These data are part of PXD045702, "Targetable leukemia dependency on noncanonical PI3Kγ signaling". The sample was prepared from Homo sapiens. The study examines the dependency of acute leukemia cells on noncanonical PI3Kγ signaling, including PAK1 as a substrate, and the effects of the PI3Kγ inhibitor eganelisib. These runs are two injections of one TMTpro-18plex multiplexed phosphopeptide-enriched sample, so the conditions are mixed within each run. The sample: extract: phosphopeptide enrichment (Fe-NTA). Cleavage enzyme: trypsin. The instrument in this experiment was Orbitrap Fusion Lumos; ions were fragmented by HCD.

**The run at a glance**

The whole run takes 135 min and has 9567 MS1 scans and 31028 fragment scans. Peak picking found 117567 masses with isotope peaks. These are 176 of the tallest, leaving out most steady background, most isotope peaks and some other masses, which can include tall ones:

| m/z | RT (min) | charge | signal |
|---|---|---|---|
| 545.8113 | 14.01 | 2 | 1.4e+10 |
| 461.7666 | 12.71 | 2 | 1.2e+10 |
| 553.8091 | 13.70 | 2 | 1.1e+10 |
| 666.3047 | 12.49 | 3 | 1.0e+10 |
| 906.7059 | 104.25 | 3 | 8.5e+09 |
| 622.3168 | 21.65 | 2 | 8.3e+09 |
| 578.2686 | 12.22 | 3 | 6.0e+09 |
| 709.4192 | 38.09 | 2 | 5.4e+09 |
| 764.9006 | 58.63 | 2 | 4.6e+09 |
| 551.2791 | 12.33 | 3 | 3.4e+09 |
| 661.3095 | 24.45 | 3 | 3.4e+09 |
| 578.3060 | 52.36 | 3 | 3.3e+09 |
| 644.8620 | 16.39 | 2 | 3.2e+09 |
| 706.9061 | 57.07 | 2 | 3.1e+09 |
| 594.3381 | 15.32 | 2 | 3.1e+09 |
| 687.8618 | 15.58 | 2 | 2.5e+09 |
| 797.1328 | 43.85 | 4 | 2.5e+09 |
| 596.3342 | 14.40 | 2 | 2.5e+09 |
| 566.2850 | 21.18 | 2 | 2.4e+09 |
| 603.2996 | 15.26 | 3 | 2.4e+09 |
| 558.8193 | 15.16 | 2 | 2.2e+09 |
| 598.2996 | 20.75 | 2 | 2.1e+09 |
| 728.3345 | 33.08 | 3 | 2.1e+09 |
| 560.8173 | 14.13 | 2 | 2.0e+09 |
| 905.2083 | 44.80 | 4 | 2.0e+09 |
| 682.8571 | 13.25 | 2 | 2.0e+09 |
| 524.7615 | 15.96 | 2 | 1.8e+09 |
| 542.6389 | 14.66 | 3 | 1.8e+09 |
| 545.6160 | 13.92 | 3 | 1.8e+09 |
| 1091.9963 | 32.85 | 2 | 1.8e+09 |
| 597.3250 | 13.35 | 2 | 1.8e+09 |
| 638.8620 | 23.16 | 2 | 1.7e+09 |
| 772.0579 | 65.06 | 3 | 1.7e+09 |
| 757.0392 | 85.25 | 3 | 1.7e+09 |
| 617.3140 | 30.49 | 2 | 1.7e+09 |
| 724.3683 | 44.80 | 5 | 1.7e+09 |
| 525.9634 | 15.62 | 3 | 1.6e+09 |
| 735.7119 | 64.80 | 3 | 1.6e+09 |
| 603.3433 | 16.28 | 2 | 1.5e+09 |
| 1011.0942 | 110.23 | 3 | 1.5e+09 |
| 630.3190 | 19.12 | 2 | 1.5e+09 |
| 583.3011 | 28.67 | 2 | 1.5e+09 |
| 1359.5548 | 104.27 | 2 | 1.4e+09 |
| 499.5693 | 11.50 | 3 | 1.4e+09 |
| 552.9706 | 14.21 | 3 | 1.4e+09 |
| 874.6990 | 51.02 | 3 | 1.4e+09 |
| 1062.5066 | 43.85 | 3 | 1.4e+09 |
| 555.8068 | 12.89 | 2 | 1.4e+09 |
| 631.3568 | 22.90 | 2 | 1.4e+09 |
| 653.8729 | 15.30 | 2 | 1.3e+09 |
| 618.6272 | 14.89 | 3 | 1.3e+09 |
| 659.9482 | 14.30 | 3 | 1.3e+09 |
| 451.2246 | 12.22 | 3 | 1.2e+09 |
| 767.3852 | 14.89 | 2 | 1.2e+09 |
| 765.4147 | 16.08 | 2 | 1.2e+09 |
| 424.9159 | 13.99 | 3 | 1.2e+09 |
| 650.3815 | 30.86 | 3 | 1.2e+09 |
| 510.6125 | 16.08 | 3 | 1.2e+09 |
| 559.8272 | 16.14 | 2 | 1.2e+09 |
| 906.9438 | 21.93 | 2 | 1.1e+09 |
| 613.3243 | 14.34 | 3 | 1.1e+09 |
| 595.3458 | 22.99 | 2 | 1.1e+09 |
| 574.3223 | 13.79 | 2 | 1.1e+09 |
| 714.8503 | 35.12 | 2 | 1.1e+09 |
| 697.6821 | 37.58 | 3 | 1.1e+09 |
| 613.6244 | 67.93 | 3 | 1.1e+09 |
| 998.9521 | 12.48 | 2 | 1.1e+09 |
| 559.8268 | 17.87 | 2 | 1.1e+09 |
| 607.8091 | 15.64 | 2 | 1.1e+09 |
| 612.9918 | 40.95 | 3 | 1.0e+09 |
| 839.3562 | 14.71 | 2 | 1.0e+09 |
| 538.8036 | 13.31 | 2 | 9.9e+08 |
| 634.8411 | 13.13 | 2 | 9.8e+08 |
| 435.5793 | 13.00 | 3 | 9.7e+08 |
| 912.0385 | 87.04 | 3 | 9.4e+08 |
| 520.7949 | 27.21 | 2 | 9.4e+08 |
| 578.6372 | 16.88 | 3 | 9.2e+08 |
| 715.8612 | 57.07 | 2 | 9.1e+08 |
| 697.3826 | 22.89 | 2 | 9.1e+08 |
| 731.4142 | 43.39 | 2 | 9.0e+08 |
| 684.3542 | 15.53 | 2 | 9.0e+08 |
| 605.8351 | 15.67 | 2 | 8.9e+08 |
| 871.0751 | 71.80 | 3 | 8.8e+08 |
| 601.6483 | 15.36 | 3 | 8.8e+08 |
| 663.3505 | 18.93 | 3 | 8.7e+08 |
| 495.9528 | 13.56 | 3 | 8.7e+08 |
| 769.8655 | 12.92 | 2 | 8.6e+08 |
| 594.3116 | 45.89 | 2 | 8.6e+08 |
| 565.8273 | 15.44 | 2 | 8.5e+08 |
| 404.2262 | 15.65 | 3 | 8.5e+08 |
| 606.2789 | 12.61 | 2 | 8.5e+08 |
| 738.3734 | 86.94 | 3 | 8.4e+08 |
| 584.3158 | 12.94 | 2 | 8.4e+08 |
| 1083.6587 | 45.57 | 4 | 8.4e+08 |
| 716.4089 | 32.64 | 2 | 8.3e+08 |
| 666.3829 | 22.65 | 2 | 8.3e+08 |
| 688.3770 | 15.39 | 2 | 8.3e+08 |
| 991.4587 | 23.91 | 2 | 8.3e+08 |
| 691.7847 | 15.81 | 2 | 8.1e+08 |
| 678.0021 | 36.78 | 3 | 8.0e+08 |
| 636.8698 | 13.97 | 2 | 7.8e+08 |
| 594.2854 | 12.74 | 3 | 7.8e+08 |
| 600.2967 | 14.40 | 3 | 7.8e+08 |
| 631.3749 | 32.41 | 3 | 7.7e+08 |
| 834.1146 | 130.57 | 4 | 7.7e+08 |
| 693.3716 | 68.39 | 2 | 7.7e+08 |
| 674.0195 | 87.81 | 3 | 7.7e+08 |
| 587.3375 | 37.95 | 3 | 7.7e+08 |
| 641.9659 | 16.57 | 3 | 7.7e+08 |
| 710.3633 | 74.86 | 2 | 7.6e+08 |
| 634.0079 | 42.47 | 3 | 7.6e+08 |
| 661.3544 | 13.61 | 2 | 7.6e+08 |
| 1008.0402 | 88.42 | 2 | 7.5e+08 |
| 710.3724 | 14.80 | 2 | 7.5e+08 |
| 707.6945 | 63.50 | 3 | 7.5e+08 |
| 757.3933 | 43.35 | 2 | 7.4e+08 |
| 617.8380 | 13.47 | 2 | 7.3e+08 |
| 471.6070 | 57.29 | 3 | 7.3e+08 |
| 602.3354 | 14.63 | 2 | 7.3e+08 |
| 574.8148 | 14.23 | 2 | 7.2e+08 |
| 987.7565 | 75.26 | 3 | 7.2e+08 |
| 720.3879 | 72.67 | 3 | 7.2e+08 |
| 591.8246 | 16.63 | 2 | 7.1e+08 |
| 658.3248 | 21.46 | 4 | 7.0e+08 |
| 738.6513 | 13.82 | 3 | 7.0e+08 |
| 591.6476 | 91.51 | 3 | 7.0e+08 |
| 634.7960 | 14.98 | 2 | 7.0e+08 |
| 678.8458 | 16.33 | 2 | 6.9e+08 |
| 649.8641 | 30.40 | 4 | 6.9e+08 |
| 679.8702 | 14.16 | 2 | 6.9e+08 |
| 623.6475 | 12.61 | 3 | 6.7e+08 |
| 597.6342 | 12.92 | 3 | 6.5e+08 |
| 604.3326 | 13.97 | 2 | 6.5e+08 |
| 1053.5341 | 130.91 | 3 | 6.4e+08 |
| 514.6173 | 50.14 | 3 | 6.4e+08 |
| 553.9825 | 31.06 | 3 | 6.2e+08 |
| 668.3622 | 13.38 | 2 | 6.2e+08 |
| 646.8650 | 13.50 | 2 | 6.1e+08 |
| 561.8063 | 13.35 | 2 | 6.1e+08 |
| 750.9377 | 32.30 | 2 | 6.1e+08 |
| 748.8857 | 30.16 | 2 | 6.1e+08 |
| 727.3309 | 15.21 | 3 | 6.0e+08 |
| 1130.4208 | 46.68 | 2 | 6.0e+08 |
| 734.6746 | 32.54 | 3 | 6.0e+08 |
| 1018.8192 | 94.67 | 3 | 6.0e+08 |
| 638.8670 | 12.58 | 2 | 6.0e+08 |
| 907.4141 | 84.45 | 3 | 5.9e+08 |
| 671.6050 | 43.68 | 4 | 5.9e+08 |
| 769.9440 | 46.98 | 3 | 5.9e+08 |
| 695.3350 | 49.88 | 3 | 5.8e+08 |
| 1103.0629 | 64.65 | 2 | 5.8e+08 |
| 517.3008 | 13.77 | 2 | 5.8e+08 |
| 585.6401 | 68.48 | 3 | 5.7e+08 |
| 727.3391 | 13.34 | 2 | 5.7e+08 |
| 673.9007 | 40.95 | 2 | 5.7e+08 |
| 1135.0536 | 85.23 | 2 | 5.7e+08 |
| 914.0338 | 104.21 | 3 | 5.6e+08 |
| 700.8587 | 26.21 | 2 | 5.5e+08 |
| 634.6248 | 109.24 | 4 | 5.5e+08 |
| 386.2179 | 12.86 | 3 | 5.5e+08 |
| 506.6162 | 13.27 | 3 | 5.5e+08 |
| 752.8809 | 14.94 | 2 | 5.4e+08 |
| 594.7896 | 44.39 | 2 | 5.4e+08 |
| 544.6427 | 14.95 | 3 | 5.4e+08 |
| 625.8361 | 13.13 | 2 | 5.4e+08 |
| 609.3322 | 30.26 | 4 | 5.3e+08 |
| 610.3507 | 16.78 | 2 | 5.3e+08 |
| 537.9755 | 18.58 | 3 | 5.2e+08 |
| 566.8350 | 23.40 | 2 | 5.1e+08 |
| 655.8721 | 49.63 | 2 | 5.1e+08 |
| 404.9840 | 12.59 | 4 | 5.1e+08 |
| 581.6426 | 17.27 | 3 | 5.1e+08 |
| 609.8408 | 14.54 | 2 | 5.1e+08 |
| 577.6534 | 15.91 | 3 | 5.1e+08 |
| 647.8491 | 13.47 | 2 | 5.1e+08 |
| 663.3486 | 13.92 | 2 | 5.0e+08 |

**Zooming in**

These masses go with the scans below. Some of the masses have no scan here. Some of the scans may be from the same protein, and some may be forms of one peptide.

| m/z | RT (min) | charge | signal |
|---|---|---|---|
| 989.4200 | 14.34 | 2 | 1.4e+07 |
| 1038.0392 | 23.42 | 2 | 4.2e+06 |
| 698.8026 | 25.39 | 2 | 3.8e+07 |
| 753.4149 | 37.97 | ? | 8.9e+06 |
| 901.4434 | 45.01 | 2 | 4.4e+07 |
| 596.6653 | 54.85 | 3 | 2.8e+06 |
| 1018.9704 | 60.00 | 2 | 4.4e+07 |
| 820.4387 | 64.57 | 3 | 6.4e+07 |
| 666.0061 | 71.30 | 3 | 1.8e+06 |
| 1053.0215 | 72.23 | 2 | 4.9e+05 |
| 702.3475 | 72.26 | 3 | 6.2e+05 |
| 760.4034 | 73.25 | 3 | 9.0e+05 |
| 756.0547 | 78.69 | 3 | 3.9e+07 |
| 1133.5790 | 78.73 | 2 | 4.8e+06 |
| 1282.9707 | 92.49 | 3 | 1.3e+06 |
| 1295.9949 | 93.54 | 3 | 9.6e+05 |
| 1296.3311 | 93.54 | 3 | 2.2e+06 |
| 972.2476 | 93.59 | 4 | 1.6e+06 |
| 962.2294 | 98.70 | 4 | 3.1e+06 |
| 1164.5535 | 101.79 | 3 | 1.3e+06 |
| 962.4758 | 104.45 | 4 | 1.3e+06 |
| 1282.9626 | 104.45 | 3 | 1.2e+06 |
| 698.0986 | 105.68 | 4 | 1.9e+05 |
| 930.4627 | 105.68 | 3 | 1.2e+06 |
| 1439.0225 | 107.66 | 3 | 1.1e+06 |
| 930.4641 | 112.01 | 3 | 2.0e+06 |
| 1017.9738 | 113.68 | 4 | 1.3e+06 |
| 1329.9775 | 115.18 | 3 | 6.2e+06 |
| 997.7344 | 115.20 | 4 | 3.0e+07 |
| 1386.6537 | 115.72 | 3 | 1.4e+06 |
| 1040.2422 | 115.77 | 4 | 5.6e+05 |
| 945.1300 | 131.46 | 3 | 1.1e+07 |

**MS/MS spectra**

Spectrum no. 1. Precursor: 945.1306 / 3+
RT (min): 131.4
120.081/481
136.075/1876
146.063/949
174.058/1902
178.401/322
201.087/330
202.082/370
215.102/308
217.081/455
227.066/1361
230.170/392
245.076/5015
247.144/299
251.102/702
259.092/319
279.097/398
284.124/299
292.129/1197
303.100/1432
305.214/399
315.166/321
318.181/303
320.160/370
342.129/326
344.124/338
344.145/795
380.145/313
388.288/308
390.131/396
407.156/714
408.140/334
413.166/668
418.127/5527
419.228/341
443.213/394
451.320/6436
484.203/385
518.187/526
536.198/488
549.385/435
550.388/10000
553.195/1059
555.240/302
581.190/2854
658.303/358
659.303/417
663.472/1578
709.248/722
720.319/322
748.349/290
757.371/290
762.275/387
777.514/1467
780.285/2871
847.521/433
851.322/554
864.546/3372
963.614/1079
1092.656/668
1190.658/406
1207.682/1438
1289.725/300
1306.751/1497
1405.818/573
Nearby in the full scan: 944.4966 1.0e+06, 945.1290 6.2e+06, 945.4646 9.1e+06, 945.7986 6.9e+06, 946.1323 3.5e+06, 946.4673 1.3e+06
Peaks accounted for: 120.081 immonium F, 136.075 immonium Y, 146.063 a1, 174.058 b1, 201.087 int. AE, 202.082 int. SN, 215.102 int. VD, 217.081 int. ED-CO, 227.066 int. ED-H2O, 245.076 int. ED, 247.144 int. FV, 251.102 int. DY-CO, 259.092 int. EE, 279.097 int. DY, 292.129 int. YQ, 303.100 b2, 305.214 intact tag, 315.166 int. SNI, 318.181 int. AFV, 320.160 int. TAF, 344.145 int. VDE, 390.131 a3, 407.156 int. DYQ, 408.140 int. EDY, 418.127 b3, 419.228 int. TAFV, 443.213 int. VVDE, 451.320 y1, 536.198 int. EDYQ, 550.388 y2, 553.195 a4, 581.190 b4, 663.472 y3, 709.248 b5, 762.275 b6-H2O, 777.514 y4, 780.285 b6, 847.521 y5-NH3, 851.322 b7, 864.546 y5, 963.614 y6, 1092.656 y7, 1190.658 y8-NH3, 1207.682 y8, 1289.725 y9-NH3, 1306.751 y9, 1405.818 y10
Rank 1: (ac)-MEDYQAAEETAFVVDEVSNIVK(tmtpro) [99%]

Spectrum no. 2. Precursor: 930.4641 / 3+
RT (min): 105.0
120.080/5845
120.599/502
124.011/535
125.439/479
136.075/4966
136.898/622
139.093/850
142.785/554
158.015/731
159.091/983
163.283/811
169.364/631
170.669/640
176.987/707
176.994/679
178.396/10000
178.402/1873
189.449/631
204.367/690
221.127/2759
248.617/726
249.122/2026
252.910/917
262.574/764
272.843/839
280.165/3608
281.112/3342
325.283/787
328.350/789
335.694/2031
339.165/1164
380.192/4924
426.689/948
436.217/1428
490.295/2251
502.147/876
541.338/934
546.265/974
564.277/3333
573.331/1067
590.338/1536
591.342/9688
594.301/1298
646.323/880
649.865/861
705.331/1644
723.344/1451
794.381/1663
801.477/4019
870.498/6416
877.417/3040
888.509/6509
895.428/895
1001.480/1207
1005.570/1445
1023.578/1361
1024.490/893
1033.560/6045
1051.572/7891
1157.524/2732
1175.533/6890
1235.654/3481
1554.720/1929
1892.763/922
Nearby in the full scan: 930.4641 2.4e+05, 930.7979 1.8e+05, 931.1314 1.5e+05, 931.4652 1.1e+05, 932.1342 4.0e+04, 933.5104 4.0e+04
Peaks accounted for: 120.080 immonium F, 136.075 immonium Y, 159.091 immonium W, 221.127 int. TF-CO, 249.122 int. TF, 281.112 y2, 339.165 int. PSPG, 380.192 int. PGPQ, 436.217 int. PSPGP, 490.295 b3, 564.277 int. PSPGPQ, 573.331 b4-H2O, 591.342 b4, 801.477 b6, 870.498 b7-H2O, 888.509 b7, 1023.578 a8, 1033.560 b8-H2O, 1051.572 b8, 1157.524 y11-H2O, 1175.533 y11, 1235.654 b10, 1554.720 y15
Rank 1: (tmtpro)-GGATPLSYPSPGPQPPGPSWTATFD [90%]

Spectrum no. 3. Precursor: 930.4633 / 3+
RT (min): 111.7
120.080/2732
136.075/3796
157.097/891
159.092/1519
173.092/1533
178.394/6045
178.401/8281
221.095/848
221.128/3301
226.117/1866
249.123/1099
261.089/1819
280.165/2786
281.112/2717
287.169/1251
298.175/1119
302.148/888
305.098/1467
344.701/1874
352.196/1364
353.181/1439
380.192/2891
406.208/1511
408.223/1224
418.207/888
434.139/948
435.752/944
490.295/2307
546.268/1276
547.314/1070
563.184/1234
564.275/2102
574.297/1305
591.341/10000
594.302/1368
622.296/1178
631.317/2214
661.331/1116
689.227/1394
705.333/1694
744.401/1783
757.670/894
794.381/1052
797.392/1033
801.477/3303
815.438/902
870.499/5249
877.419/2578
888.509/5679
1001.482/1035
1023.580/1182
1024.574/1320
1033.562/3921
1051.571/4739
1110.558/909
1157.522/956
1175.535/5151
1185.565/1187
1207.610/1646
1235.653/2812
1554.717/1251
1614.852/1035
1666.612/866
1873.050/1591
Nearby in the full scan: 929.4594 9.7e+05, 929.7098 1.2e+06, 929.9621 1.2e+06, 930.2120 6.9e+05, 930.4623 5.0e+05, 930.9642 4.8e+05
The same precursor as scan 2, but 7 min later. Shared peaks include that scan's b4, b6, b7, b8, b10, y2, y11 and y15.
Peaks accounted for: 120.080 immonium F, 136.075 immonium Y, 159.092 immonium W, 173.092 int. AT, 221.128 int. TF-CO, 226.117 int. PQ, 249.123 int. TF, 280.165 int. PLS-H2O, 281.112 y2, 298.175 int. PLS, 380.192 int. PGPQ, 490.295 b3, 564.275 int. PSPGPQ, 574.297 int. PGPQPP, 591.341 b4, 622.296 int. PPGPSW, 801.477 b6, 870.499 b7-H2O, 888.509 b7, 1023.580 a8, 1033.562 b8-H2O, 1051.571 b8, 1157.522 y11-H2O, 1175.535 y11, 1235.653 b10, 1554.717 y15, 1614.852 b14
Rank 1: (tmtpro)-GGATPLSYPSPGPQPPGPSWTATFD [90%]

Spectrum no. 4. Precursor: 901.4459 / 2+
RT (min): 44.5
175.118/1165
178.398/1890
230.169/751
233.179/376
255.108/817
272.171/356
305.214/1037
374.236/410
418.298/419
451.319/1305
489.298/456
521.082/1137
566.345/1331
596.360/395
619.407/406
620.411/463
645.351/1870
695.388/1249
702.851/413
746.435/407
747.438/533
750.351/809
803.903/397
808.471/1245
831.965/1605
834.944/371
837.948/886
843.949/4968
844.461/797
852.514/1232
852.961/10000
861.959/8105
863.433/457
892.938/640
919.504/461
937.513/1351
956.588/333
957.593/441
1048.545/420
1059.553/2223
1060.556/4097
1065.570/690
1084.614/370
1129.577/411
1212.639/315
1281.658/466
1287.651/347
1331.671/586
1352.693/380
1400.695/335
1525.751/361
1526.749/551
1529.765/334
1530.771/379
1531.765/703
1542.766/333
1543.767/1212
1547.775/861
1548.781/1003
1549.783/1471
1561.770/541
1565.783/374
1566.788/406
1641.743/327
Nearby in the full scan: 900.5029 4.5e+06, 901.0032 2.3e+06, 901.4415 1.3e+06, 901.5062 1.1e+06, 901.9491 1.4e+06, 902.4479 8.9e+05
Peaks accounted for: 175.118 y1, 305.214 intact tag, 489.298 b2, 645.351 b4-H3PO4, 750.351 y7, 863.433 y8, 1059.553 y10
Rank 1: (tmtpro)-PSSS(ph)PVIFAGGQDR [60%] / (tmtpro)-PSS(ph)SPVIFAGGQDR [10%]
The fragments leave the site open.

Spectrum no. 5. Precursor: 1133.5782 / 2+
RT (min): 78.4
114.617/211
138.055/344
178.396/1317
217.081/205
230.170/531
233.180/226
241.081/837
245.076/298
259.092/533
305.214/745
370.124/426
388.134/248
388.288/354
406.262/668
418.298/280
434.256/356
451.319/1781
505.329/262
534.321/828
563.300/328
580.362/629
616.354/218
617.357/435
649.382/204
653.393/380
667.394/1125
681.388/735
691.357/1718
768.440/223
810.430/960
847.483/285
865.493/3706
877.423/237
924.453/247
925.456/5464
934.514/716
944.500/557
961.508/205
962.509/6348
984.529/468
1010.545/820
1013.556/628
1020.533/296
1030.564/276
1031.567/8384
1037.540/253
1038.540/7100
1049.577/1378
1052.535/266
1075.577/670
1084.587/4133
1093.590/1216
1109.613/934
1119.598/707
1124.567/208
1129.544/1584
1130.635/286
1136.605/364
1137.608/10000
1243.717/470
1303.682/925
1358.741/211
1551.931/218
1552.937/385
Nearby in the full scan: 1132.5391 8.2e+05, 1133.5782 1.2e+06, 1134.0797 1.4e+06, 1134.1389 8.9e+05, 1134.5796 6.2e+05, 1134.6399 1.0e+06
Peaks accounted for: 217.081 int. SE, 245.076 int. ED, 305.214 intact tag, 406.262 b1, 451.319 y1, 534.321 b2, 580.362 y2, 649.382 y3-H2O, 653.393 a3, 667.394 y3, 681.388 b3, 768.440 y4, 810.430 b4, 847.483 y5-H2O, 865.493 y5, 925.456 b5, 934.514 y6-H3PO4, 1010.545 a6, 1020.533 b6-H2O, 1031.567 y7-H3PO4, 1038.540 b6, 1084.587 precursor-H3PO4++, 1109.613 a7, 1119.598 b7-H2O, 1124.567 precursor-H2O++, 1129.544 y7, 1130.635 y8-H3PO4, 1137.608 b7, 1243.717 y9-H3PO4, 1303.682 b9-H3PO4, 1358.741 y10-H3PO4
Rank 1: (tmtpro)-TQFEDLVPS(ph)PTSEK(tmtpro) [99%]

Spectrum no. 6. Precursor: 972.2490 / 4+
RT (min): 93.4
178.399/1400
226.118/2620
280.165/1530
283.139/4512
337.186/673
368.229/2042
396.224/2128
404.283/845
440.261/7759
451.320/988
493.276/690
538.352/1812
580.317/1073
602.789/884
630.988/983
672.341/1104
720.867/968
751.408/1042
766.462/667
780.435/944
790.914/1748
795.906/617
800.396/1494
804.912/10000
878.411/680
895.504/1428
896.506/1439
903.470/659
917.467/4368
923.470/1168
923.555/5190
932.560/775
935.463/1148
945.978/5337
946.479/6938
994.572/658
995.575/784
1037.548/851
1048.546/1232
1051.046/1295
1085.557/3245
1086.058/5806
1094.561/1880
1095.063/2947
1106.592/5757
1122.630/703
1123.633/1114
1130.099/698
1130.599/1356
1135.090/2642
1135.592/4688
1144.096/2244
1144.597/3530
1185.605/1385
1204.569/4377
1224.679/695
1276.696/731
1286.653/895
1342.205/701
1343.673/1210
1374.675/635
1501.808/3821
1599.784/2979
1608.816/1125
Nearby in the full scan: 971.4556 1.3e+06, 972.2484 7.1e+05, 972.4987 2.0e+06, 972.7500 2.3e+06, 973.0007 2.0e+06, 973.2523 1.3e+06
Peaks accounted for: 226.118 int. PQ, 283.139 int. PQG, 396.224 int. QGPL, 404.283 b1, 440.261 y4, 493.276 int. PQGPL, 580.317 y6-H3PO4, 602.789 y11++, 672.341 b10++, 720.867 b11++, 751.408 y15-H3PO4++, 780.435 y8-H3PO4, 795.906 b13-H2O++, 800.396 y15++, 804.912 b13++, 878.411 y8, 917.467 b15++, 935.463 b6, 945.978 b16++, 946.479 b16++ isotope, 1048.546 b7, 1051.046 b18++, 1085.557 b19-H2O++, 1086.058 b19-NH3++, 1094.561 b19++, 1095.063 b19++ isotope, 1106.592 y11-H3PO4, 1135.090 b20-H2O++, 1135.592 b20-NH3++, 1144.096 b20++, 1144.597 b20++ isotope, 1185.605 b8, 1204.569 y11, 1276.696 y13-H3PO4, 1286.653 b9, 1343.673 b10, 1374.675 y13, 1501.808 y15-H3PO4, 1599.784 y15, 1608.816 b13
Rank 1: (tmtpro)-VSGEEELHTGPPAPQGPLSVPQGLPTQSLAS(ph)PPAR [95%]

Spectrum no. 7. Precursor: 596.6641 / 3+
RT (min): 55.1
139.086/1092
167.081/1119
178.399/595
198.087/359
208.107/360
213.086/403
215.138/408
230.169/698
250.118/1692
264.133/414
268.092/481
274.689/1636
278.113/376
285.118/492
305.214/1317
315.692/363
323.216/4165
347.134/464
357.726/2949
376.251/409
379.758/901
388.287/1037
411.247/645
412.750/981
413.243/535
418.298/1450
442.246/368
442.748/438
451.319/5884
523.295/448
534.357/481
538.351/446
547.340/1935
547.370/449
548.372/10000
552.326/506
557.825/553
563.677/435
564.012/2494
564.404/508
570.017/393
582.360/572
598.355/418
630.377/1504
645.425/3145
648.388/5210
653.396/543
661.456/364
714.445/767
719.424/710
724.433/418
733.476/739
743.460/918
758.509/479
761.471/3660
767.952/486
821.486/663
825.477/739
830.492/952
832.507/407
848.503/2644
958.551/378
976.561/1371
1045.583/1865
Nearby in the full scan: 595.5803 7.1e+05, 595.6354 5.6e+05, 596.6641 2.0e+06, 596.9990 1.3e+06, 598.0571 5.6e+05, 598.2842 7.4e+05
Peaks accounted for: 215.138 int. TL, 274.689 y2++, 305.214 intact tag, 323.216 y3++, 357.726 y4-H3PO4++, 418.298 b1, 451.319 y1, 547.340 b2, 548.372 y2, 630.377 b3-H2O, 645.425 y3, 648.388 b3, 714.445 y4-H3PO4, 733.476 a4, 743.460 b4-H2O, 761.471 b4, 830.492 b5-H2O, 848.503 b5, 958.551 b6-H2O, 976.561 b6, 1045.583 b7-H3PO4
Rank 1: (tmtpro)-LETLSQS(ph)PPK(tmtpro) [99%]

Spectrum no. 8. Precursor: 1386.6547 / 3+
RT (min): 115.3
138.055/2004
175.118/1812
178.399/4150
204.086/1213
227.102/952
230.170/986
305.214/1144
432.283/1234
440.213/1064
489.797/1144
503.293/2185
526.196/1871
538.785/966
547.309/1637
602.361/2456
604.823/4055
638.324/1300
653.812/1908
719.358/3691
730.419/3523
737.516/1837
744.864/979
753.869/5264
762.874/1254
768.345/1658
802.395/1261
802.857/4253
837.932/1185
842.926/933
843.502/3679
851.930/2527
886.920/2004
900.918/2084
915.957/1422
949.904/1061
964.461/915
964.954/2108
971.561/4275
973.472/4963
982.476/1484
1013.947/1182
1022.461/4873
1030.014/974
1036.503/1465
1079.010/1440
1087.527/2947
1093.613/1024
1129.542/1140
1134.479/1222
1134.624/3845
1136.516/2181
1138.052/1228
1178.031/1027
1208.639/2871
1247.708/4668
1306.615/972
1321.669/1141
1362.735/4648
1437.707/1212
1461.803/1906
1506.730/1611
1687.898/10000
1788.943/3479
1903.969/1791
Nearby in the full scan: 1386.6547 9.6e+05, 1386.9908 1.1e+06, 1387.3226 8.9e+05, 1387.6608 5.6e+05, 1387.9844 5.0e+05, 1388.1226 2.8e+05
Peaks accounted for: 175.118 y1, 227.102 int. PE, 305.214 intact tag, 432.283 b3-H3PO4++, 440.213 int. PVQD, 489.797 b4-H3PO4++, 503.293 y4, 538.785 b4++, 547.309 b5-H3PO4++, 602.361 y5, 604.823 b6-H3PO4++, 653.812 b6++, 719.358 b9-H3PO4++, 730.419 y6, 737.516 b1, 768.345 b9++, 802.857 b10-H3PO4++, 843.502 y7, 900.918 b12-H3PO4++, 949.904 b12++, 964.954 b13-H3PO4++, 971.561 y8, 1022.461 b14-H3PO4++, 1079.010 b15-H3PO4++, 1093.613 b5-H3PO4, 1134.624 y9, 1136.516 b16-H3PO4++, 1208.639 b6-H3PO4, 1247.708 y10, 1306.615 b6, 1362.735 y11, 1437.707 b9-H3PO4, 1461.803 y12, 1687.898 y14, 1788.943 y15, 1903.969 y16
Rank 1: (tmtpro)-K(tmtpro)GS(ph)DDDGGDS(ph)PVQDIDTPEVDLYQLQVNTLR [99%]

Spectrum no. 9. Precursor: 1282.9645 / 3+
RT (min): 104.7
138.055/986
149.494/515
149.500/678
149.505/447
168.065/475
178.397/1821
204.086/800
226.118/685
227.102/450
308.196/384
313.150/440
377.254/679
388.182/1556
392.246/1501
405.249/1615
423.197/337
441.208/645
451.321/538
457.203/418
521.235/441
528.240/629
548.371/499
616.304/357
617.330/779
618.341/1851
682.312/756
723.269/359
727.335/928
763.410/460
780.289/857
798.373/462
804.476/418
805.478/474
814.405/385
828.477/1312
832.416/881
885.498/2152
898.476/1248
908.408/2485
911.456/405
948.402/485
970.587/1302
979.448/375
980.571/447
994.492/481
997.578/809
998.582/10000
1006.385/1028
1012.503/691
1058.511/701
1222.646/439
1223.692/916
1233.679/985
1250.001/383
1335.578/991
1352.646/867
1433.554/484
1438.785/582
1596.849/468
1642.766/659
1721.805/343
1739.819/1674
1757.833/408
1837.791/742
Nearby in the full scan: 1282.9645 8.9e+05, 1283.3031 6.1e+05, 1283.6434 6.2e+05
Peaks accounted for: 226.118 int. PQ, 227.102 int. PE, 308.196 int. PPI, 313.150 int. PQS, 388.182 y4, 392.246 b1, 405.249 int. PPPI, 441.208 int. PQSQ, 457.203 y5-H3PO4, 528.240 y6-H3PO4, 617.330 int. PPPIPN(deam), 618.341 b3, 682.312 y8-H3PO4, 723.269 y7, 780.289 y8, 828.477 b5, 885.498 b6, 908.408 y10-H3PO4, 970.587 a7, 979.448 y11-H3PO4, 980.571 b7-H2O, 998.582 b7, 1006.385 y10, 1223.692 b9, 1335.578 y15-H3PO4, 1433.554 y15, 1438.785 b11, 1596.849 b13, 1642.766 y18-H3PO4, 1739.819 y19-H3PO4, 1837.791 y19
Rank 1: (tmtpro)-SPEPLGLPQSQSAQALTPPPIPN(deam)GSAPEGPAS(ph)PGSQ [90%]

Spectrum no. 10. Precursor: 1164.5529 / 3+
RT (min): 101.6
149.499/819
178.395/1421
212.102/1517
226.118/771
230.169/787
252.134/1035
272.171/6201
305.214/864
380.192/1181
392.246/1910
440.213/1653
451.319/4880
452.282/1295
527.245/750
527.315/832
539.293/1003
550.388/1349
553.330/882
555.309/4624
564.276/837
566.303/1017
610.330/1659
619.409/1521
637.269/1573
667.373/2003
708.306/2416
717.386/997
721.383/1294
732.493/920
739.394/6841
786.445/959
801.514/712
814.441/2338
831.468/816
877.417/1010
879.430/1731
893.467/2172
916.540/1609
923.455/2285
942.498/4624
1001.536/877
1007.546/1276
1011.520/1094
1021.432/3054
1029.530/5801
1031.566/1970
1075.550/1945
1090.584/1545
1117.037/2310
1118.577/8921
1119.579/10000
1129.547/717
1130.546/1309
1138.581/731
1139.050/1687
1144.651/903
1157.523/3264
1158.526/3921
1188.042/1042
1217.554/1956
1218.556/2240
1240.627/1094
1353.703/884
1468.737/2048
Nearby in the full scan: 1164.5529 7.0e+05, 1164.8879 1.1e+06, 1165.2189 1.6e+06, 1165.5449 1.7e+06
Peaks accounted for: 226.118 int. PQ, 252.134 int. PGP, 272.171 y2, 305.214 intact tag, 380.192 int. PGPQ, 392.246 b1, 527.315 a2, 539.293 y5-H3PO4, 555.309 b2, 564.276 int. PSPGPQ, 610.330 y6-H3PO4, 637.269 y5, 708.306 y6, 721.383 b4-H2O, 739.394 b4, 893.467 b6, 923.455 y9-H3PO4, 1021.432 y9, 1090.584 a8, 1118.577 b8, 1119.579 y11-H3PO4, 1217.554 y11, 1218.556 y11 isotope
Rank 1: (tmtpro)-SYPSPGPQPPGPSWTATFDPVPTDAPTS(ph)PR [85%]

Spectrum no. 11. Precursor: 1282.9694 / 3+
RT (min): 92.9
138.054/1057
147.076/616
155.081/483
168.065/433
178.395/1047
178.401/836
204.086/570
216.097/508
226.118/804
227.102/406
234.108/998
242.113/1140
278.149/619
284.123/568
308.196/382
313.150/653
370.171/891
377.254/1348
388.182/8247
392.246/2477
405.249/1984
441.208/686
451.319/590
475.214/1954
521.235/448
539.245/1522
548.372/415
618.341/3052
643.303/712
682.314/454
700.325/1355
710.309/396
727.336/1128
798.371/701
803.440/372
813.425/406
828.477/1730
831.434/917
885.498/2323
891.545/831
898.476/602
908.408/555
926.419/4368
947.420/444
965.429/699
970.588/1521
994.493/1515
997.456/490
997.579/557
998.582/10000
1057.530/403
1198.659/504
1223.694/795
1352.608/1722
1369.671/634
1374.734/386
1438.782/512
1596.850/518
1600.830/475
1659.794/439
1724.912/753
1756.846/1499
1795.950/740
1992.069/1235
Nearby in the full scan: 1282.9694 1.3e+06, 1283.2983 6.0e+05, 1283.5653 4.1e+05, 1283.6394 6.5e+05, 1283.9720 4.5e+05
Peaks accounted for: 147.076 y1, 155.081 int. GP, 216.097 y2-H2O, 226.118 int. PQ, 227.102 int. PE, 234.108 y2, 242.113 int. SPG, 284.123 int. PEG, 308.196 int. PPI, 313.150 int. PQS, 370.171 y4-H2O, 388.182 y4, 392.246 b1, 405.249 int. PPPI, 441.208 int. PQSQ, 475.214 y5, 539.245 int. PEGPAS, 618.341 b3, 643.303 y7, 682.314 y8-H2O, 700.325 y8, 828.477 b5, 885.498 b6, 908.408 y10-H2O, 926.419 y10, 970.588 a7, 997.456 y11, 998.582 b7, 1223.694 b9, 1352.608 y15, 1438.782 b11, 1596.850 b13, 1659.794 y18, 1724.912 b14, 1756.846 y19, 1795.950 b15, 1992.069 b17-H3PO4
Rank 1: (tmtpro)-SPEPLGLPQSQSAQALT(ph)PPPIPNGSAPEGPASPGSQ picked at isotope +1 [99%]

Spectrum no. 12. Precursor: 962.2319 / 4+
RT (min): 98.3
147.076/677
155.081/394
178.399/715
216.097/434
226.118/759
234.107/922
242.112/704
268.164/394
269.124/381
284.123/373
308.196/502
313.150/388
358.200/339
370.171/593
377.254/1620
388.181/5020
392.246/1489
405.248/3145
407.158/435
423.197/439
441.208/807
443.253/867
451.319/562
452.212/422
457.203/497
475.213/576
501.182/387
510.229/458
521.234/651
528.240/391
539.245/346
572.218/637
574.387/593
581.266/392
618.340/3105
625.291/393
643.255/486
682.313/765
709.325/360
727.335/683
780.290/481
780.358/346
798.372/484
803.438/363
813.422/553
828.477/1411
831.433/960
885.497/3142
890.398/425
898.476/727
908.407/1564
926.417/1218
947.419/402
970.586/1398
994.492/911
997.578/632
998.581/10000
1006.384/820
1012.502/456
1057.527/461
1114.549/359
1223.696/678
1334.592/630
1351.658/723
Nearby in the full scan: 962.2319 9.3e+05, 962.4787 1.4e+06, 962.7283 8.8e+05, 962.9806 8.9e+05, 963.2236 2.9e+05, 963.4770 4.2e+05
Relative to scan 9, the neutral mass is about 0.97 Da lighter. The peaks in common include that scan's b3, b5, b6, b7, b9, y4, y8 and y10.
Peaks accounted for: 147.076 y1, 155.081 int. GP, 216.097 y2-H2O, 226.118 int. PQ, 234.107 y2, 242.112 int. PGS, 268.164 int. PLG, 269.124 int. PNG, 284.123 int. PEG, 308.196 int. PPI, 313.150 int. PQS, 370.171 y4-H2O, 388.181 y4, 392.246 b1, 405.248 int. PPPI, 441.208 int. PQSQ, 452.212 int. PEGPA, 457.203 y5-H3PO4, 528.240 y6-H3PO4, 618.340 b3, 625.291 y7-H3PO4, 682.313 y8-H3PO4, 780.290 y8, 828.477 b5, 885.497 b6, 908.407 y10-H3PO4, 970.586 a7, 998.581 b7, 1006.384 y10, 1223.696 b9, 1334.592 y15-H3PO4
Rank 1: (tmtpro)-SPEPLGLPQSQSAQALTPPPIPNGSAPEGPAS(ph)PGSQ [90%]

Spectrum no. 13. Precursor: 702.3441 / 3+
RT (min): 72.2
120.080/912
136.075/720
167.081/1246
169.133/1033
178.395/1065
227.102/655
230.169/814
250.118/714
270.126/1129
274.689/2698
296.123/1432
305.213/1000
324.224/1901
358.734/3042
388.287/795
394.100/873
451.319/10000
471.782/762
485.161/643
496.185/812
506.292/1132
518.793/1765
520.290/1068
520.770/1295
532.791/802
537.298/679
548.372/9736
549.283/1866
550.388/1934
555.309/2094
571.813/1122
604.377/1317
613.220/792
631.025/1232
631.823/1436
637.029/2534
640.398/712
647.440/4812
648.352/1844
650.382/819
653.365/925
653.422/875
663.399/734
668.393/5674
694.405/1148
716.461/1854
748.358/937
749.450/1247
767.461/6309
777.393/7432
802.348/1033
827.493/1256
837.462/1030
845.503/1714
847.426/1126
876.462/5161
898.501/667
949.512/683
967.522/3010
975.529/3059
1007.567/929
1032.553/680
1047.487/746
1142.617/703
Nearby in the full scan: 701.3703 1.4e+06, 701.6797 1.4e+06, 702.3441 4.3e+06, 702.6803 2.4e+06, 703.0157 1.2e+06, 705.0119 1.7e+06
Peaks accounted for: 136.075 immonium Y, 227.102 int. PE, 305.213 intact tag, 324.224 y3++, 358.734 y4-H3PO4++, 394.100 int. S(ph)PE, 451.319 y1, 471.782 y6-H3PO4++, 520.770 y6++, 537.298 b2-H2O, 550.388 y2, 555.309 b2, 640.398 a3, 647.440 y3, 650.382 b3-H2O, 668.393 b3, 716.461 y4-H3PO4, 749.450 b4-H2O, 767.461 b4, 845.503 y5-H3PO4, 898.501 b5, 967.522 b6-H3PO4, 1047.487 b6-H2O
Rank 1: (tmtpro)-SYIVMS(ph)PES(ph)PVK(tmtpro) [90%]

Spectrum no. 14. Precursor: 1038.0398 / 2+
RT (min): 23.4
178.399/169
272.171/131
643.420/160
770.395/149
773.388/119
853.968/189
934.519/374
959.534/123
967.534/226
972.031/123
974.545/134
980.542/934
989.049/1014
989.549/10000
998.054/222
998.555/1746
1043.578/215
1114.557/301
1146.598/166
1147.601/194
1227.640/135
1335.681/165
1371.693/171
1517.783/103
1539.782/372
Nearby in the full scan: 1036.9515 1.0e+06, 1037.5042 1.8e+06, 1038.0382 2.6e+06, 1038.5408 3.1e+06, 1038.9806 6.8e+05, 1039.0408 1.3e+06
Peaks accounted for: 272.171 y2, 643.420 b3-H2O, 934.519 y8, 989.049 precursor-H3PO4++, 1043.578 b7-H3PO4, 1146.598 y10, 1147.601 y10 isotope, 1335.681 b9-H2O
Rank 1: (tmtpro)-RLSTS(ph)PDVIQGHQPR [35%] / (tmtpro)-RLS(ph)TSPDVIQGHQPR [20%]
The fragments leave the site open.

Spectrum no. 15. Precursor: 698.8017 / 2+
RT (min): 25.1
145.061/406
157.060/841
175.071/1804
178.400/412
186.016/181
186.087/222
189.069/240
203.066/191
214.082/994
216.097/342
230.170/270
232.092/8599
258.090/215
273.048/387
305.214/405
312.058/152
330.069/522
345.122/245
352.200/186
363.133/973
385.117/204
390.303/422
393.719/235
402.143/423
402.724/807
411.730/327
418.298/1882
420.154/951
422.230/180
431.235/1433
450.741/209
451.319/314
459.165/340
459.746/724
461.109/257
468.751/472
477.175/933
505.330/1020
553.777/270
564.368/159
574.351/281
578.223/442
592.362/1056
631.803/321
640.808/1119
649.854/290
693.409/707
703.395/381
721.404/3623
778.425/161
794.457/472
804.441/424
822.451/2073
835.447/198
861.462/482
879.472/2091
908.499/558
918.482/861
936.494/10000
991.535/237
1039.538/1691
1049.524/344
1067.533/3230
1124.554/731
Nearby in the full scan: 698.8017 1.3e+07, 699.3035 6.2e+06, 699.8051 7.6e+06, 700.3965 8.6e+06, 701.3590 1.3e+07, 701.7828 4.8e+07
Peaks accounted for: 145.061 int. GS, 175.071 y2-H3PO4, 186.016 y1, 189.069 int. GM, 216.097 int. TGG, 232.092 y3-H3PO4, 273.048 y2, 305.214 intact tag, 312.058 y3-H2O, 330.069 y3, 363.133 y4-H3PO4, 390.303 a1, 418.298 b1, 420.154 y5-H3PO4, 461.109 y4, 477.175 y6-H3PO4, 505.330 b2, 564.368 a3, 574.351 b3-H2O, 578.223 y7-H3PO4, 592.362 b3, 693.409 a4, 703.395 b4-H2O, 721.404 b4, 794.457 a5, 804.441 b5-H2O, 822.451 b5, 861.462 b6-H2O, 879.472 b6, 908.499 a7, 918.482 b7-H2O, 936.494 b7, 1039.538 a8, 1049.524 b8-H2O, 1067.533 b8, 1124.554 b9
Rank 1: (tmtpro)-LSSETGGMGSS(ph) [80%] / (tmtpro)-LSSETGGMGS(ph)S [20%]
The fragments leave the site open.

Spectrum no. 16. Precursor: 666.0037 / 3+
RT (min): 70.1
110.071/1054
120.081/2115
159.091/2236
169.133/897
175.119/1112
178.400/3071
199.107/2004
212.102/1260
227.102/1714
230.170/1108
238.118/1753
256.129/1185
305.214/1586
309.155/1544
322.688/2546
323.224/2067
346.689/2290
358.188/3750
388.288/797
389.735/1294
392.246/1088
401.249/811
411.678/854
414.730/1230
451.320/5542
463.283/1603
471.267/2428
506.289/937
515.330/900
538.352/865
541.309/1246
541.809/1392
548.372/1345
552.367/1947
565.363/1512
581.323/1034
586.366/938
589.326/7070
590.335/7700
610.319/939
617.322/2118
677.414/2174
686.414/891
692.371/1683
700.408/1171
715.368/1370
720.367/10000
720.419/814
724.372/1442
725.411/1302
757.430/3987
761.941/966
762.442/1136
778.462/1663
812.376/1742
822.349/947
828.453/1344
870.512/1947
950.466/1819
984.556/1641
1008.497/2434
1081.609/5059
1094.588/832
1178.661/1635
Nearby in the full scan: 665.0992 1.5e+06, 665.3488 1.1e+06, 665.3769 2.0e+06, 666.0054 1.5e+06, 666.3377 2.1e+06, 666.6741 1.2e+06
Peaks accounted for: 175.119 y1, 305.214 intact tag, 309.155 int. PPN, 392.246 b1, 506.289 b2, 515.330 y5, 541.309 y11++, 541.809 y11++ isotope, 581.323 y12-NH3++, 586.366 y6, 589.326 b3-H3PO4, 700.408 y7, 720.367 b4-H3PO4, 757.430 y8, 870.512 y9, 984.556 y10, 1081.609 y11, 1178.661 y12
Rank 1: (tmtpro)-SNT(ph)MPPNLGNAGLLGR [99%]

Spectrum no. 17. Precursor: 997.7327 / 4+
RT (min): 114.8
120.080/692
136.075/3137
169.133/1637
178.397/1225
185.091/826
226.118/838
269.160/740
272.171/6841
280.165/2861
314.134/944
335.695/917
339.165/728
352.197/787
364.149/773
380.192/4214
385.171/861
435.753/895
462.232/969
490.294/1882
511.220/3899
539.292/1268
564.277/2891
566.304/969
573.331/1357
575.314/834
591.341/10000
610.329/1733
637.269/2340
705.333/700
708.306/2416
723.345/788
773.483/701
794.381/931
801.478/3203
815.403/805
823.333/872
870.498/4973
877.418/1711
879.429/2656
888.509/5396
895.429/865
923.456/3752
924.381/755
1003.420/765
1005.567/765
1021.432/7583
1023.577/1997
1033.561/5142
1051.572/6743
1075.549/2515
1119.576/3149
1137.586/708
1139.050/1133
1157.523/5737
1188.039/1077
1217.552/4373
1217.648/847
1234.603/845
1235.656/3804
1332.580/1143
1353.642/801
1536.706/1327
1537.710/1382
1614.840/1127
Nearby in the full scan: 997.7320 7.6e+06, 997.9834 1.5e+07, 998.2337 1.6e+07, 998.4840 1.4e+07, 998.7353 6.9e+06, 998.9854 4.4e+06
Relative to scan 10, the neutral mass is about 496.26 Da heavier. Shared peaks include that scan's y2, y5, y6, y9 and y11. Shifted by that mass: that scan's b1 to 888.509 (b7 here), b2 to 1051.572 (b8 here), b4 to 1235.656 (b10 here), b8 to 1614.840 (b14 here).
Peaks accounted for: 120.080 immonium F, 136.075 immonium Y, 185.091 int. PS, 226.118 int. PQ, 272.171 y2, 314.134 int. PTD, 339.165 int. PSPG, 364.149 int. TFD, 380.192 int. PGPQ, 385.171 int. PTDA, 462.232 y9-H3PO4++, 490.294 b3, 511.220 y9++, 539.292 y5-H3PO4, 564.277 int. PSPGPQ, 573.331 b4-H2O, 591.341 b4, 610.329 y6-H3PO4, 637.269 y5, 708.306 y6, 773.483 a6, 801.478 b6, 823.333 y7, 870.498 b7-H2O, 888.509 b7, 923.456 y9-H3PO4, 924.381 y8, 1003.420 y9-H2O, 1021.432 y9, 1023.577 a8, 1033.561 b8-H2O, 1051.572 b8, 1119.576 y11-H3PO4, 1217.552 y11, 1217.648 b10-H2O, 1234.603 y12-H3PO4, 1235.656 b10, 1332.580 y12, 1614.840 b14
Rank 1: (tmtpro)-GGATPLSYPSPGPQPPGPSWTATFDPVPTDAPTS(ph)PR [85%]

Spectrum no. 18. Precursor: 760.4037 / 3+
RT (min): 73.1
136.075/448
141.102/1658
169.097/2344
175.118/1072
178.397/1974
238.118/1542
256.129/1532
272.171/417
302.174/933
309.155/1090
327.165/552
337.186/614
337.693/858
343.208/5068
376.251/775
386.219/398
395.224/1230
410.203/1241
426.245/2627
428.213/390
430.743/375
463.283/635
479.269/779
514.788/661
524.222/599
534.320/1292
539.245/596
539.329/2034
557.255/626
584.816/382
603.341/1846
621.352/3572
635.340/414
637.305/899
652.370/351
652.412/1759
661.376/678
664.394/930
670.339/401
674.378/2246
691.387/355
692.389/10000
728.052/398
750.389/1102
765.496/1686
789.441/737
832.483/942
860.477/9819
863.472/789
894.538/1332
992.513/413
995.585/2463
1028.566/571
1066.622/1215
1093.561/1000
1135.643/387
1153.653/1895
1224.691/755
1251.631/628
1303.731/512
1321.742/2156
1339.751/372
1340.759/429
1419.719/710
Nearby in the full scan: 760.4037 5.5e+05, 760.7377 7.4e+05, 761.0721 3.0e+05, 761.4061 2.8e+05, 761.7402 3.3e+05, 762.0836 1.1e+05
Peaks accounted for: 141.102 int. AP-CO, 169.097 int. AP, 175.118 y1, 238.118 int. SAP-H2O, 256.129 int. SAP, 327.165 int. ASAP, 337.186 int. APAP, 343.208 y3, 376.251 b1, 426.245 y4-H3PO4, 428.213 int. PASAT, 463.283 b2, 524.222 y4, 534.320 b3, 539.329 y5-H3PO4, 557.255 int. PASATE, 603.341 b4-H2O, 621.352 b4, 637.305 y5, 652.412 y6-H3PO4, 661.376 y13-H3PO4++, 664.394 a5, 674.378 b5-H2O, 692.389 b5, 750.389 y6, 765.496 y7-H3PO4, 789.441 b6, 832.483 a7, 860.477 b7, 863.472 y7, 894.538 y8-H3PO4, 992.513 y8, 995.585 y9-H3PO4, 1028.566 b9, 1066.622 y10-H3PO4, 1093.561 y9, 1153.653 y11-H3PO4, 1224.691 y12-H3PO4, 1251.631 y11, 1321.742 y13-H3PO4, 1419.719 y13
Rank 1: (tmtpro)-ASASAPAPASATEILLT(ph)PAR [99%]

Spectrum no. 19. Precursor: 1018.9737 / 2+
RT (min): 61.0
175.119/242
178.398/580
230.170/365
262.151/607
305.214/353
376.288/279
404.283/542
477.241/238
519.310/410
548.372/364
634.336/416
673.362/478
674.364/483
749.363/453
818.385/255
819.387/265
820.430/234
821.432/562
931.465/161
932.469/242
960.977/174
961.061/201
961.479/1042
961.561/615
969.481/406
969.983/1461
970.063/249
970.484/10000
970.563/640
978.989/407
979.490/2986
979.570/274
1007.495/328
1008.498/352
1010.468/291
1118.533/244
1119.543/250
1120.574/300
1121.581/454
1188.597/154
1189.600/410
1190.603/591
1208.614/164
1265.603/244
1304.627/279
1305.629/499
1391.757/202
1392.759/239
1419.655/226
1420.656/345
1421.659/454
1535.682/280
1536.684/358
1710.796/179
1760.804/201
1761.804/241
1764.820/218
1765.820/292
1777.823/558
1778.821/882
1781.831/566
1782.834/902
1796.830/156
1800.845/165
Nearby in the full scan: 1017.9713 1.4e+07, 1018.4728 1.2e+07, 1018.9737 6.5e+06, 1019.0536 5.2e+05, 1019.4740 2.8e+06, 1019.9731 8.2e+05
Peaks accounted for: nothing assigned
Rank 1: no confident match

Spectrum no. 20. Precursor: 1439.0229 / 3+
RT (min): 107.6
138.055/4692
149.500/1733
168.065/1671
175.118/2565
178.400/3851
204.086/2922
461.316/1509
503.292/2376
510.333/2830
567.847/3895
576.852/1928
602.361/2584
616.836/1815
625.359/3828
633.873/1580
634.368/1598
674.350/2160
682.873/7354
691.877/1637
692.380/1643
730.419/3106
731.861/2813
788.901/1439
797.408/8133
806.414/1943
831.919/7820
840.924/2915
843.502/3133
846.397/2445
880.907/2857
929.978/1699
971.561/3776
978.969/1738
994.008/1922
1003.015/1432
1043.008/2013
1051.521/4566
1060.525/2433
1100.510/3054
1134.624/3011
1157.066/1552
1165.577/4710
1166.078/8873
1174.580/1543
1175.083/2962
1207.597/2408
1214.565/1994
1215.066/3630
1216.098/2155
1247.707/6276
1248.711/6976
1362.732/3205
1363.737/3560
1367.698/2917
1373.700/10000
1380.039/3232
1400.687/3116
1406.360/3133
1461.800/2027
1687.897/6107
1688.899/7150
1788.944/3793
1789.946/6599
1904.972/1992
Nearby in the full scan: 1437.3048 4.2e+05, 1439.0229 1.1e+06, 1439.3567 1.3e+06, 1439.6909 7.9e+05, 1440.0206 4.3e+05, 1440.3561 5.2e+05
Peaks accounted for: 175.118 y1, 461.316 b1, 503.292 y4, 510.333 b4-H3PO4++, 567.847 b5-H3PO4++, 602.361 y5, 616.836 b5++, 625.359 b6-H3PO4++, 674.350 b6++, 682.873 b7-H3PO4++, 730.419 y6, 731.861 b7++, 797.408 b10-H3PO4++, 843.502 y7, 846.397 b10++, 880.907 b11-H3PO4++, 971.561 y8, 978.969 b13-H3PO4++, 1100.510 b15-H3PO4++, 1134.624 y9, 1214.565 b17-H3PO4++, 1215.066 b17-H3PO4++ isotope, 1247.707 y10, 1248.711 y10 isotope, 1362.732 y11, 1363.737 y11 isotope, 1461.800 y12, 1687.897 y14, 1688.899 y14 isotope, 1788.944 y15, 1789.946 y15 isotope
Rank 1: (tmtpro)-RK(tmtpro)GS(ph)DDDGGDS(ph)PVQDIDTPEVDLYQLQVNTLR picked at isotope +1 [95%] / (tmtpro)-RK(tmtpro)GS(ph)DDDGGDSPVQDIDT(ph)PEVDLYQLQVNTLR picked at isotope +1 [5%]
The fragments leave the site open.

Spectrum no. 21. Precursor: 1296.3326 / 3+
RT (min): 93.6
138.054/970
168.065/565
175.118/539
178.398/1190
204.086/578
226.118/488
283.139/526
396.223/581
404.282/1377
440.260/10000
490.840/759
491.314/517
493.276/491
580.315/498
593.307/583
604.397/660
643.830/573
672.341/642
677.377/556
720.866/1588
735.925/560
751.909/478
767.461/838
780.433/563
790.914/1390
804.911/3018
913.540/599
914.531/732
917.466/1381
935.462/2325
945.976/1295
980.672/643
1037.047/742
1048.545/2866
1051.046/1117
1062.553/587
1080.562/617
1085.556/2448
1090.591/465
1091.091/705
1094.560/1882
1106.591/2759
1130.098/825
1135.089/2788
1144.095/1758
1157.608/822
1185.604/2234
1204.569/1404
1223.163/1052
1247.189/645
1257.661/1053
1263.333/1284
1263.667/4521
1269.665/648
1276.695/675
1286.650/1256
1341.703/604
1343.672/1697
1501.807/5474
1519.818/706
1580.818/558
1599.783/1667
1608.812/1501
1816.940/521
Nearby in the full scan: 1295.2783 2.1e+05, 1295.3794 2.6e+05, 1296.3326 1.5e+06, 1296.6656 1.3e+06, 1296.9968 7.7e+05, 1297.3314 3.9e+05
Peaks accounted for: 175.118 y1, 226.118 int. PQ, 283.139 int. PQG, 396.223 int. QGPL, 404.282 b1, 440.260 y4, 491.314 b2, 493.276 int. PQGPL, 580.315 y6-H3PO4, 593.307 b8++, 643.830 b9++, 672.341 b10++, 677.377 b4, 720.866 b11++, 780.433 y8-H3PO4, 804.911 b13++, 917.466 b15++, 935.462 b6, 945.976 b16++, 1048.545 b7, 1051.046 b18++, 1085.556 b19-H2O++, 1090.591 y22-H3PO4++, 1091.091 y22-H3PO4++ isotope, 1094.560 b19++, 1106.591 y11-H3PO4, 1135.089 b20-H2O++, 1144.095 b20++, 1157.608 a8, 1185.604 b8, 1204.569 y11, 1223.163 y25-H3PO4++, 1263.333 precursor-H3PO4+++, 1263.667 precursor-H3PO4+++ isotope, 1276.695 y13-H3PO4, 1286.650 b9, 1341.703 b24++, 1343.672 b10, 1501.807 y15-H3PO4, 1580.818 a13, 1599.783 y15, 1608.812 b13
Rank 1: (tmtpro)-VSGEEELHTGPPAPQGPLSVPQGLPTQSLAS(ph)PPAR picked at isotope +1 [95%]

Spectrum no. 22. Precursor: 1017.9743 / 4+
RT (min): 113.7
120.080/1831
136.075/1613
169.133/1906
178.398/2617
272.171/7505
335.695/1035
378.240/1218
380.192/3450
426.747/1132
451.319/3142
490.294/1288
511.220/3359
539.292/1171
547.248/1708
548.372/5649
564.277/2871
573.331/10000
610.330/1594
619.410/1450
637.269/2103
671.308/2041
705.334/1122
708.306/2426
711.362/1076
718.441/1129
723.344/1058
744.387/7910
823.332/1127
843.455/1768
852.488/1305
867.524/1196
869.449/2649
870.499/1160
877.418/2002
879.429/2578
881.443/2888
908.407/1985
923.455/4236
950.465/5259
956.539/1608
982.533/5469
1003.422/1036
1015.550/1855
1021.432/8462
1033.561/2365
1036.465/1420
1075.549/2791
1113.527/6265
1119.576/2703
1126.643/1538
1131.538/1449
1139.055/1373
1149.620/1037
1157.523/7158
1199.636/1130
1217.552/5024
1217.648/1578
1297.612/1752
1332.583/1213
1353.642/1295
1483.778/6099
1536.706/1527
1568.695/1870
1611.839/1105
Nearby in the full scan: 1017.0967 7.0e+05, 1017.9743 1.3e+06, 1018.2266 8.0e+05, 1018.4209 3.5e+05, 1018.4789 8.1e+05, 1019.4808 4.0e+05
Peaks accounted for: 120.080 immonium F, 136.075 immonium Y, 272.171 y2, 380.192 int. PGPQ, 490.294 b3, 511.220 y9++, 539.292 y5-H3PO4, 564.277 int. PSPGPQ, 573.331 b4-H3PO4, 610.330 y6-H3PO4, 637.269 y5, 671.308 b4, 708.306 y6, 823.332 y7, 870.499 b7-H3PO4, 881.443 b6, 923.455 y9-H3PO4, 950.465 b7-H2O, 1003.422 y9-H2O, 1021.432 y9, 1033.561 b8-H3PO4, 1113.527 b8-H2O, 1119.576 y11-H3PO4, 1131.538 b8, 1217.552 y11, 1217.648 b10-H3PO4, 1297.612 b10-H2O, 1332.583 y12
Rank 1: (tmtpro)-GGAT(ph)PLSYPSPGPQPPGPSWTATFDPVPTDAPTS(ph)PR picked at isotope +1 [85%] / (tmtpro)-GGAT(ph)PLSYPSPGPQPPGPSWTATFDPVPTDAPT(ph)SPR picked at isotope +1 [5%]
The fragments leave the site open.

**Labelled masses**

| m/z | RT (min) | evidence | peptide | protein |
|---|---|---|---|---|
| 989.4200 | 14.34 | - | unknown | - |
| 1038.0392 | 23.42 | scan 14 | (tmtpro)-RLSTS(ph)PDVIQGHQPR (only a guess) | UBE2J1, if the peptide is right |
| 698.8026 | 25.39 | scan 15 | (tmtpro)-LSSETGGMGSS(ph) (site uncertain) | PCBP2 |
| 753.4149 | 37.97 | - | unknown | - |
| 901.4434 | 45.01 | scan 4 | (tmtpro)-PSSS(ph)PVIFAGGQDR (uncertain) | PCBP2, if the peptide is right |
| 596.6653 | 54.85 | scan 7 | (tmtpro)-LETLSQS(ph)PPK(tmtpro) | PCBP2 |
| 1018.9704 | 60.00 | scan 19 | unknown | - |
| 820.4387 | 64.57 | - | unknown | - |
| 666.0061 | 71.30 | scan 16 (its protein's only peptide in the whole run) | (tmtpro)-SNT(ph)MPPNLGNAGLLGR | SHKBP1 (rests on one peptide) |
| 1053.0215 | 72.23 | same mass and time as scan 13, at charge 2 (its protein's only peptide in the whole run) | (tmtpro)-SYIVMS(ph)PES(ph)PVK(tmtpro) | ZBTB44 (rests on one peptide) |
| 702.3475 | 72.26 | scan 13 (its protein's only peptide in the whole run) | (tmtpro)-SYIVMS(ph)PES(ph)PVK(tmtpro) | ZBTB44 (rests on one peptide) |
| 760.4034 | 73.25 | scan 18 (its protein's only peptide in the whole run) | (tmtpro)-ASASAPAPASATEILLT(ph)PAR | ITM2C (rests on one peptide) |
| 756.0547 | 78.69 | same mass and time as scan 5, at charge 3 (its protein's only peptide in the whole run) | (tmtpro)-TQFEDLVPS(ph)PTSEK(tmtpro) | DTNA (rests on one peptide) |
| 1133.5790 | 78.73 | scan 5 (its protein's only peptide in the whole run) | (tmtpro)-TQFEDLVPS(ph)PTSEK(tmtpro) | DTNA (rests on one peptide) |
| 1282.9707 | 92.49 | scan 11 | (tmtpro)-SPEPLGLPQSQSAQALT(ph)PPPIPNGSAPEGPASPGSQ picked at isotope +1 | PPP6R1 |
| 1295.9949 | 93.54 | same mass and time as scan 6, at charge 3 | (tmtpro)-VSGEEELHTGPPAPQGPLSVPQGLPTQSLAS(ph)PPAR | PPP6R1 |
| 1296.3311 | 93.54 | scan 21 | (tmtpro)-VSGEEELHTGPPAPQGPLSVPQGLPTQSLAS(ph)PPAR picked at isotope +1 | PPP6R1 |
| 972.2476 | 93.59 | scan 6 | (tmtpro)-VSGEEELHTGPPAPQGPLSVPQGLPTQSLAS(ph)PPAR | PPP6R1 |
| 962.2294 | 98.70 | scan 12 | (tmtpro)-SPEPLGLPQSQSAQALTPPPIPNGSAPEGPAS(ph)PGSQ | PPP6R1 |
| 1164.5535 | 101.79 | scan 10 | (tmtpro)-SYPSPGPQPPGPSWTATFDPVPTDAPTS(ph)PR | PPP6R1 |
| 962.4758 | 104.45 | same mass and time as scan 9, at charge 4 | (tmtpro)-SPEPLGLPQSQSAQALTPPPIPN(deam)GSAPEGPAS(ph)PGSQ | PPP6R1 |
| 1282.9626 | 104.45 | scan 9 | (tmtpro)-SPEPLGLPQSQSAQALTPPPIPN(deam)GSAPEGPAS(ph)PGSQ | PPP6R1 |
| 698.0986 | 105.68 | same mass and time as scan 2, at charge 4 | (tmtpro)-GGATPLSYPSPGPQPPGPSWTATFD | PPP6R1 |
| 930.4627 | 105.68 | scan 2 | (tmtpro)-GGATPLSYPSPGPQPPGPSWTATFD | PPP6R1 |
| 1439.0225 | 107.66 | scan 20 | (tmtpro)-RK(tmtpro)GS(ph)DDDGGDS(ph)PVQDIDTPEVDLYQLQVNTLR picked at isotope +1 (site uncertain) | SAP30 |
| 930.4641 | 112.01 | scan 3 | (tmtpro)-GGATPLSYPSPGPQPPGPSWTATFD | PPP6R1 |
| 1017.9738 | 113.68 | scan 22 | (tmtpro)-GGAT(ph)PLSYPSPGPQPPGPSWTATFDPVPTDAPTS(ph)PR picked at isotope +1 (site uncertain) | PPP6R1 |
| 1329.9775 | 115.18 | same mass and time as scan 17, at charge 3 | (tmtpro)-GGATPLSYPSPGPQPPGPSWTATFDPVPTDAPTS(ph)PR | PPP6R1 |
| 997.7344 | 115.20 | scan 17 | (tmtpro)-GGATPLSYPSPGPQPPGPSWTATFDPVPTDAPTS(ph)PR | PPP6R1 |
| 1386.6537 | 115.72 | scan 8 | (tmtpro)-K(tmtpro)GS(ph)DDDGGDS(ph)PVQDIDTPEVDLYQLQVNTLR | SAP30 |
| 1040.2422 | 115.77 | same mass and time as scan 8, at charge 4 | (tmtpro)-K(tmtpro)GS(ph)DDDGGDS(ph)PVQDIDTPEVDLYQLQVNTLR | SAP30 |
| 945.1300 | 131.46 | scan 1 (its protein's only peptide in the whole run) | (ac)-MEDYQAAEETAFVVDEVSNIVK(tmtpro) | DYNLT1 (rests on one peptide) |

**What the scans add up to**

- Scans 2, 3, 6, 9, 10, 11, 12, 17, 21 and 22: 5 peptides of Serine/threonine-protein phosphatase 6 regulatory subunit 1 (PPP6R1, Q9UPN7). These scans cover residues 693-763 and 846-881 of its 881 residues.
- Scans 7 and 15: 2 peptides of Poly(rC)-binding protein 2 (PCBP2, Q15366). These scans cover residues 167-176 and 355-365 of its 365 residues. Scan 4 may belong here too.
- Scans 8 and 20: 2 peptides of Histone deacetylase complex subunit SAP30 (SAP30, O75446). These scans cover residues 128-159 of its 220 residues.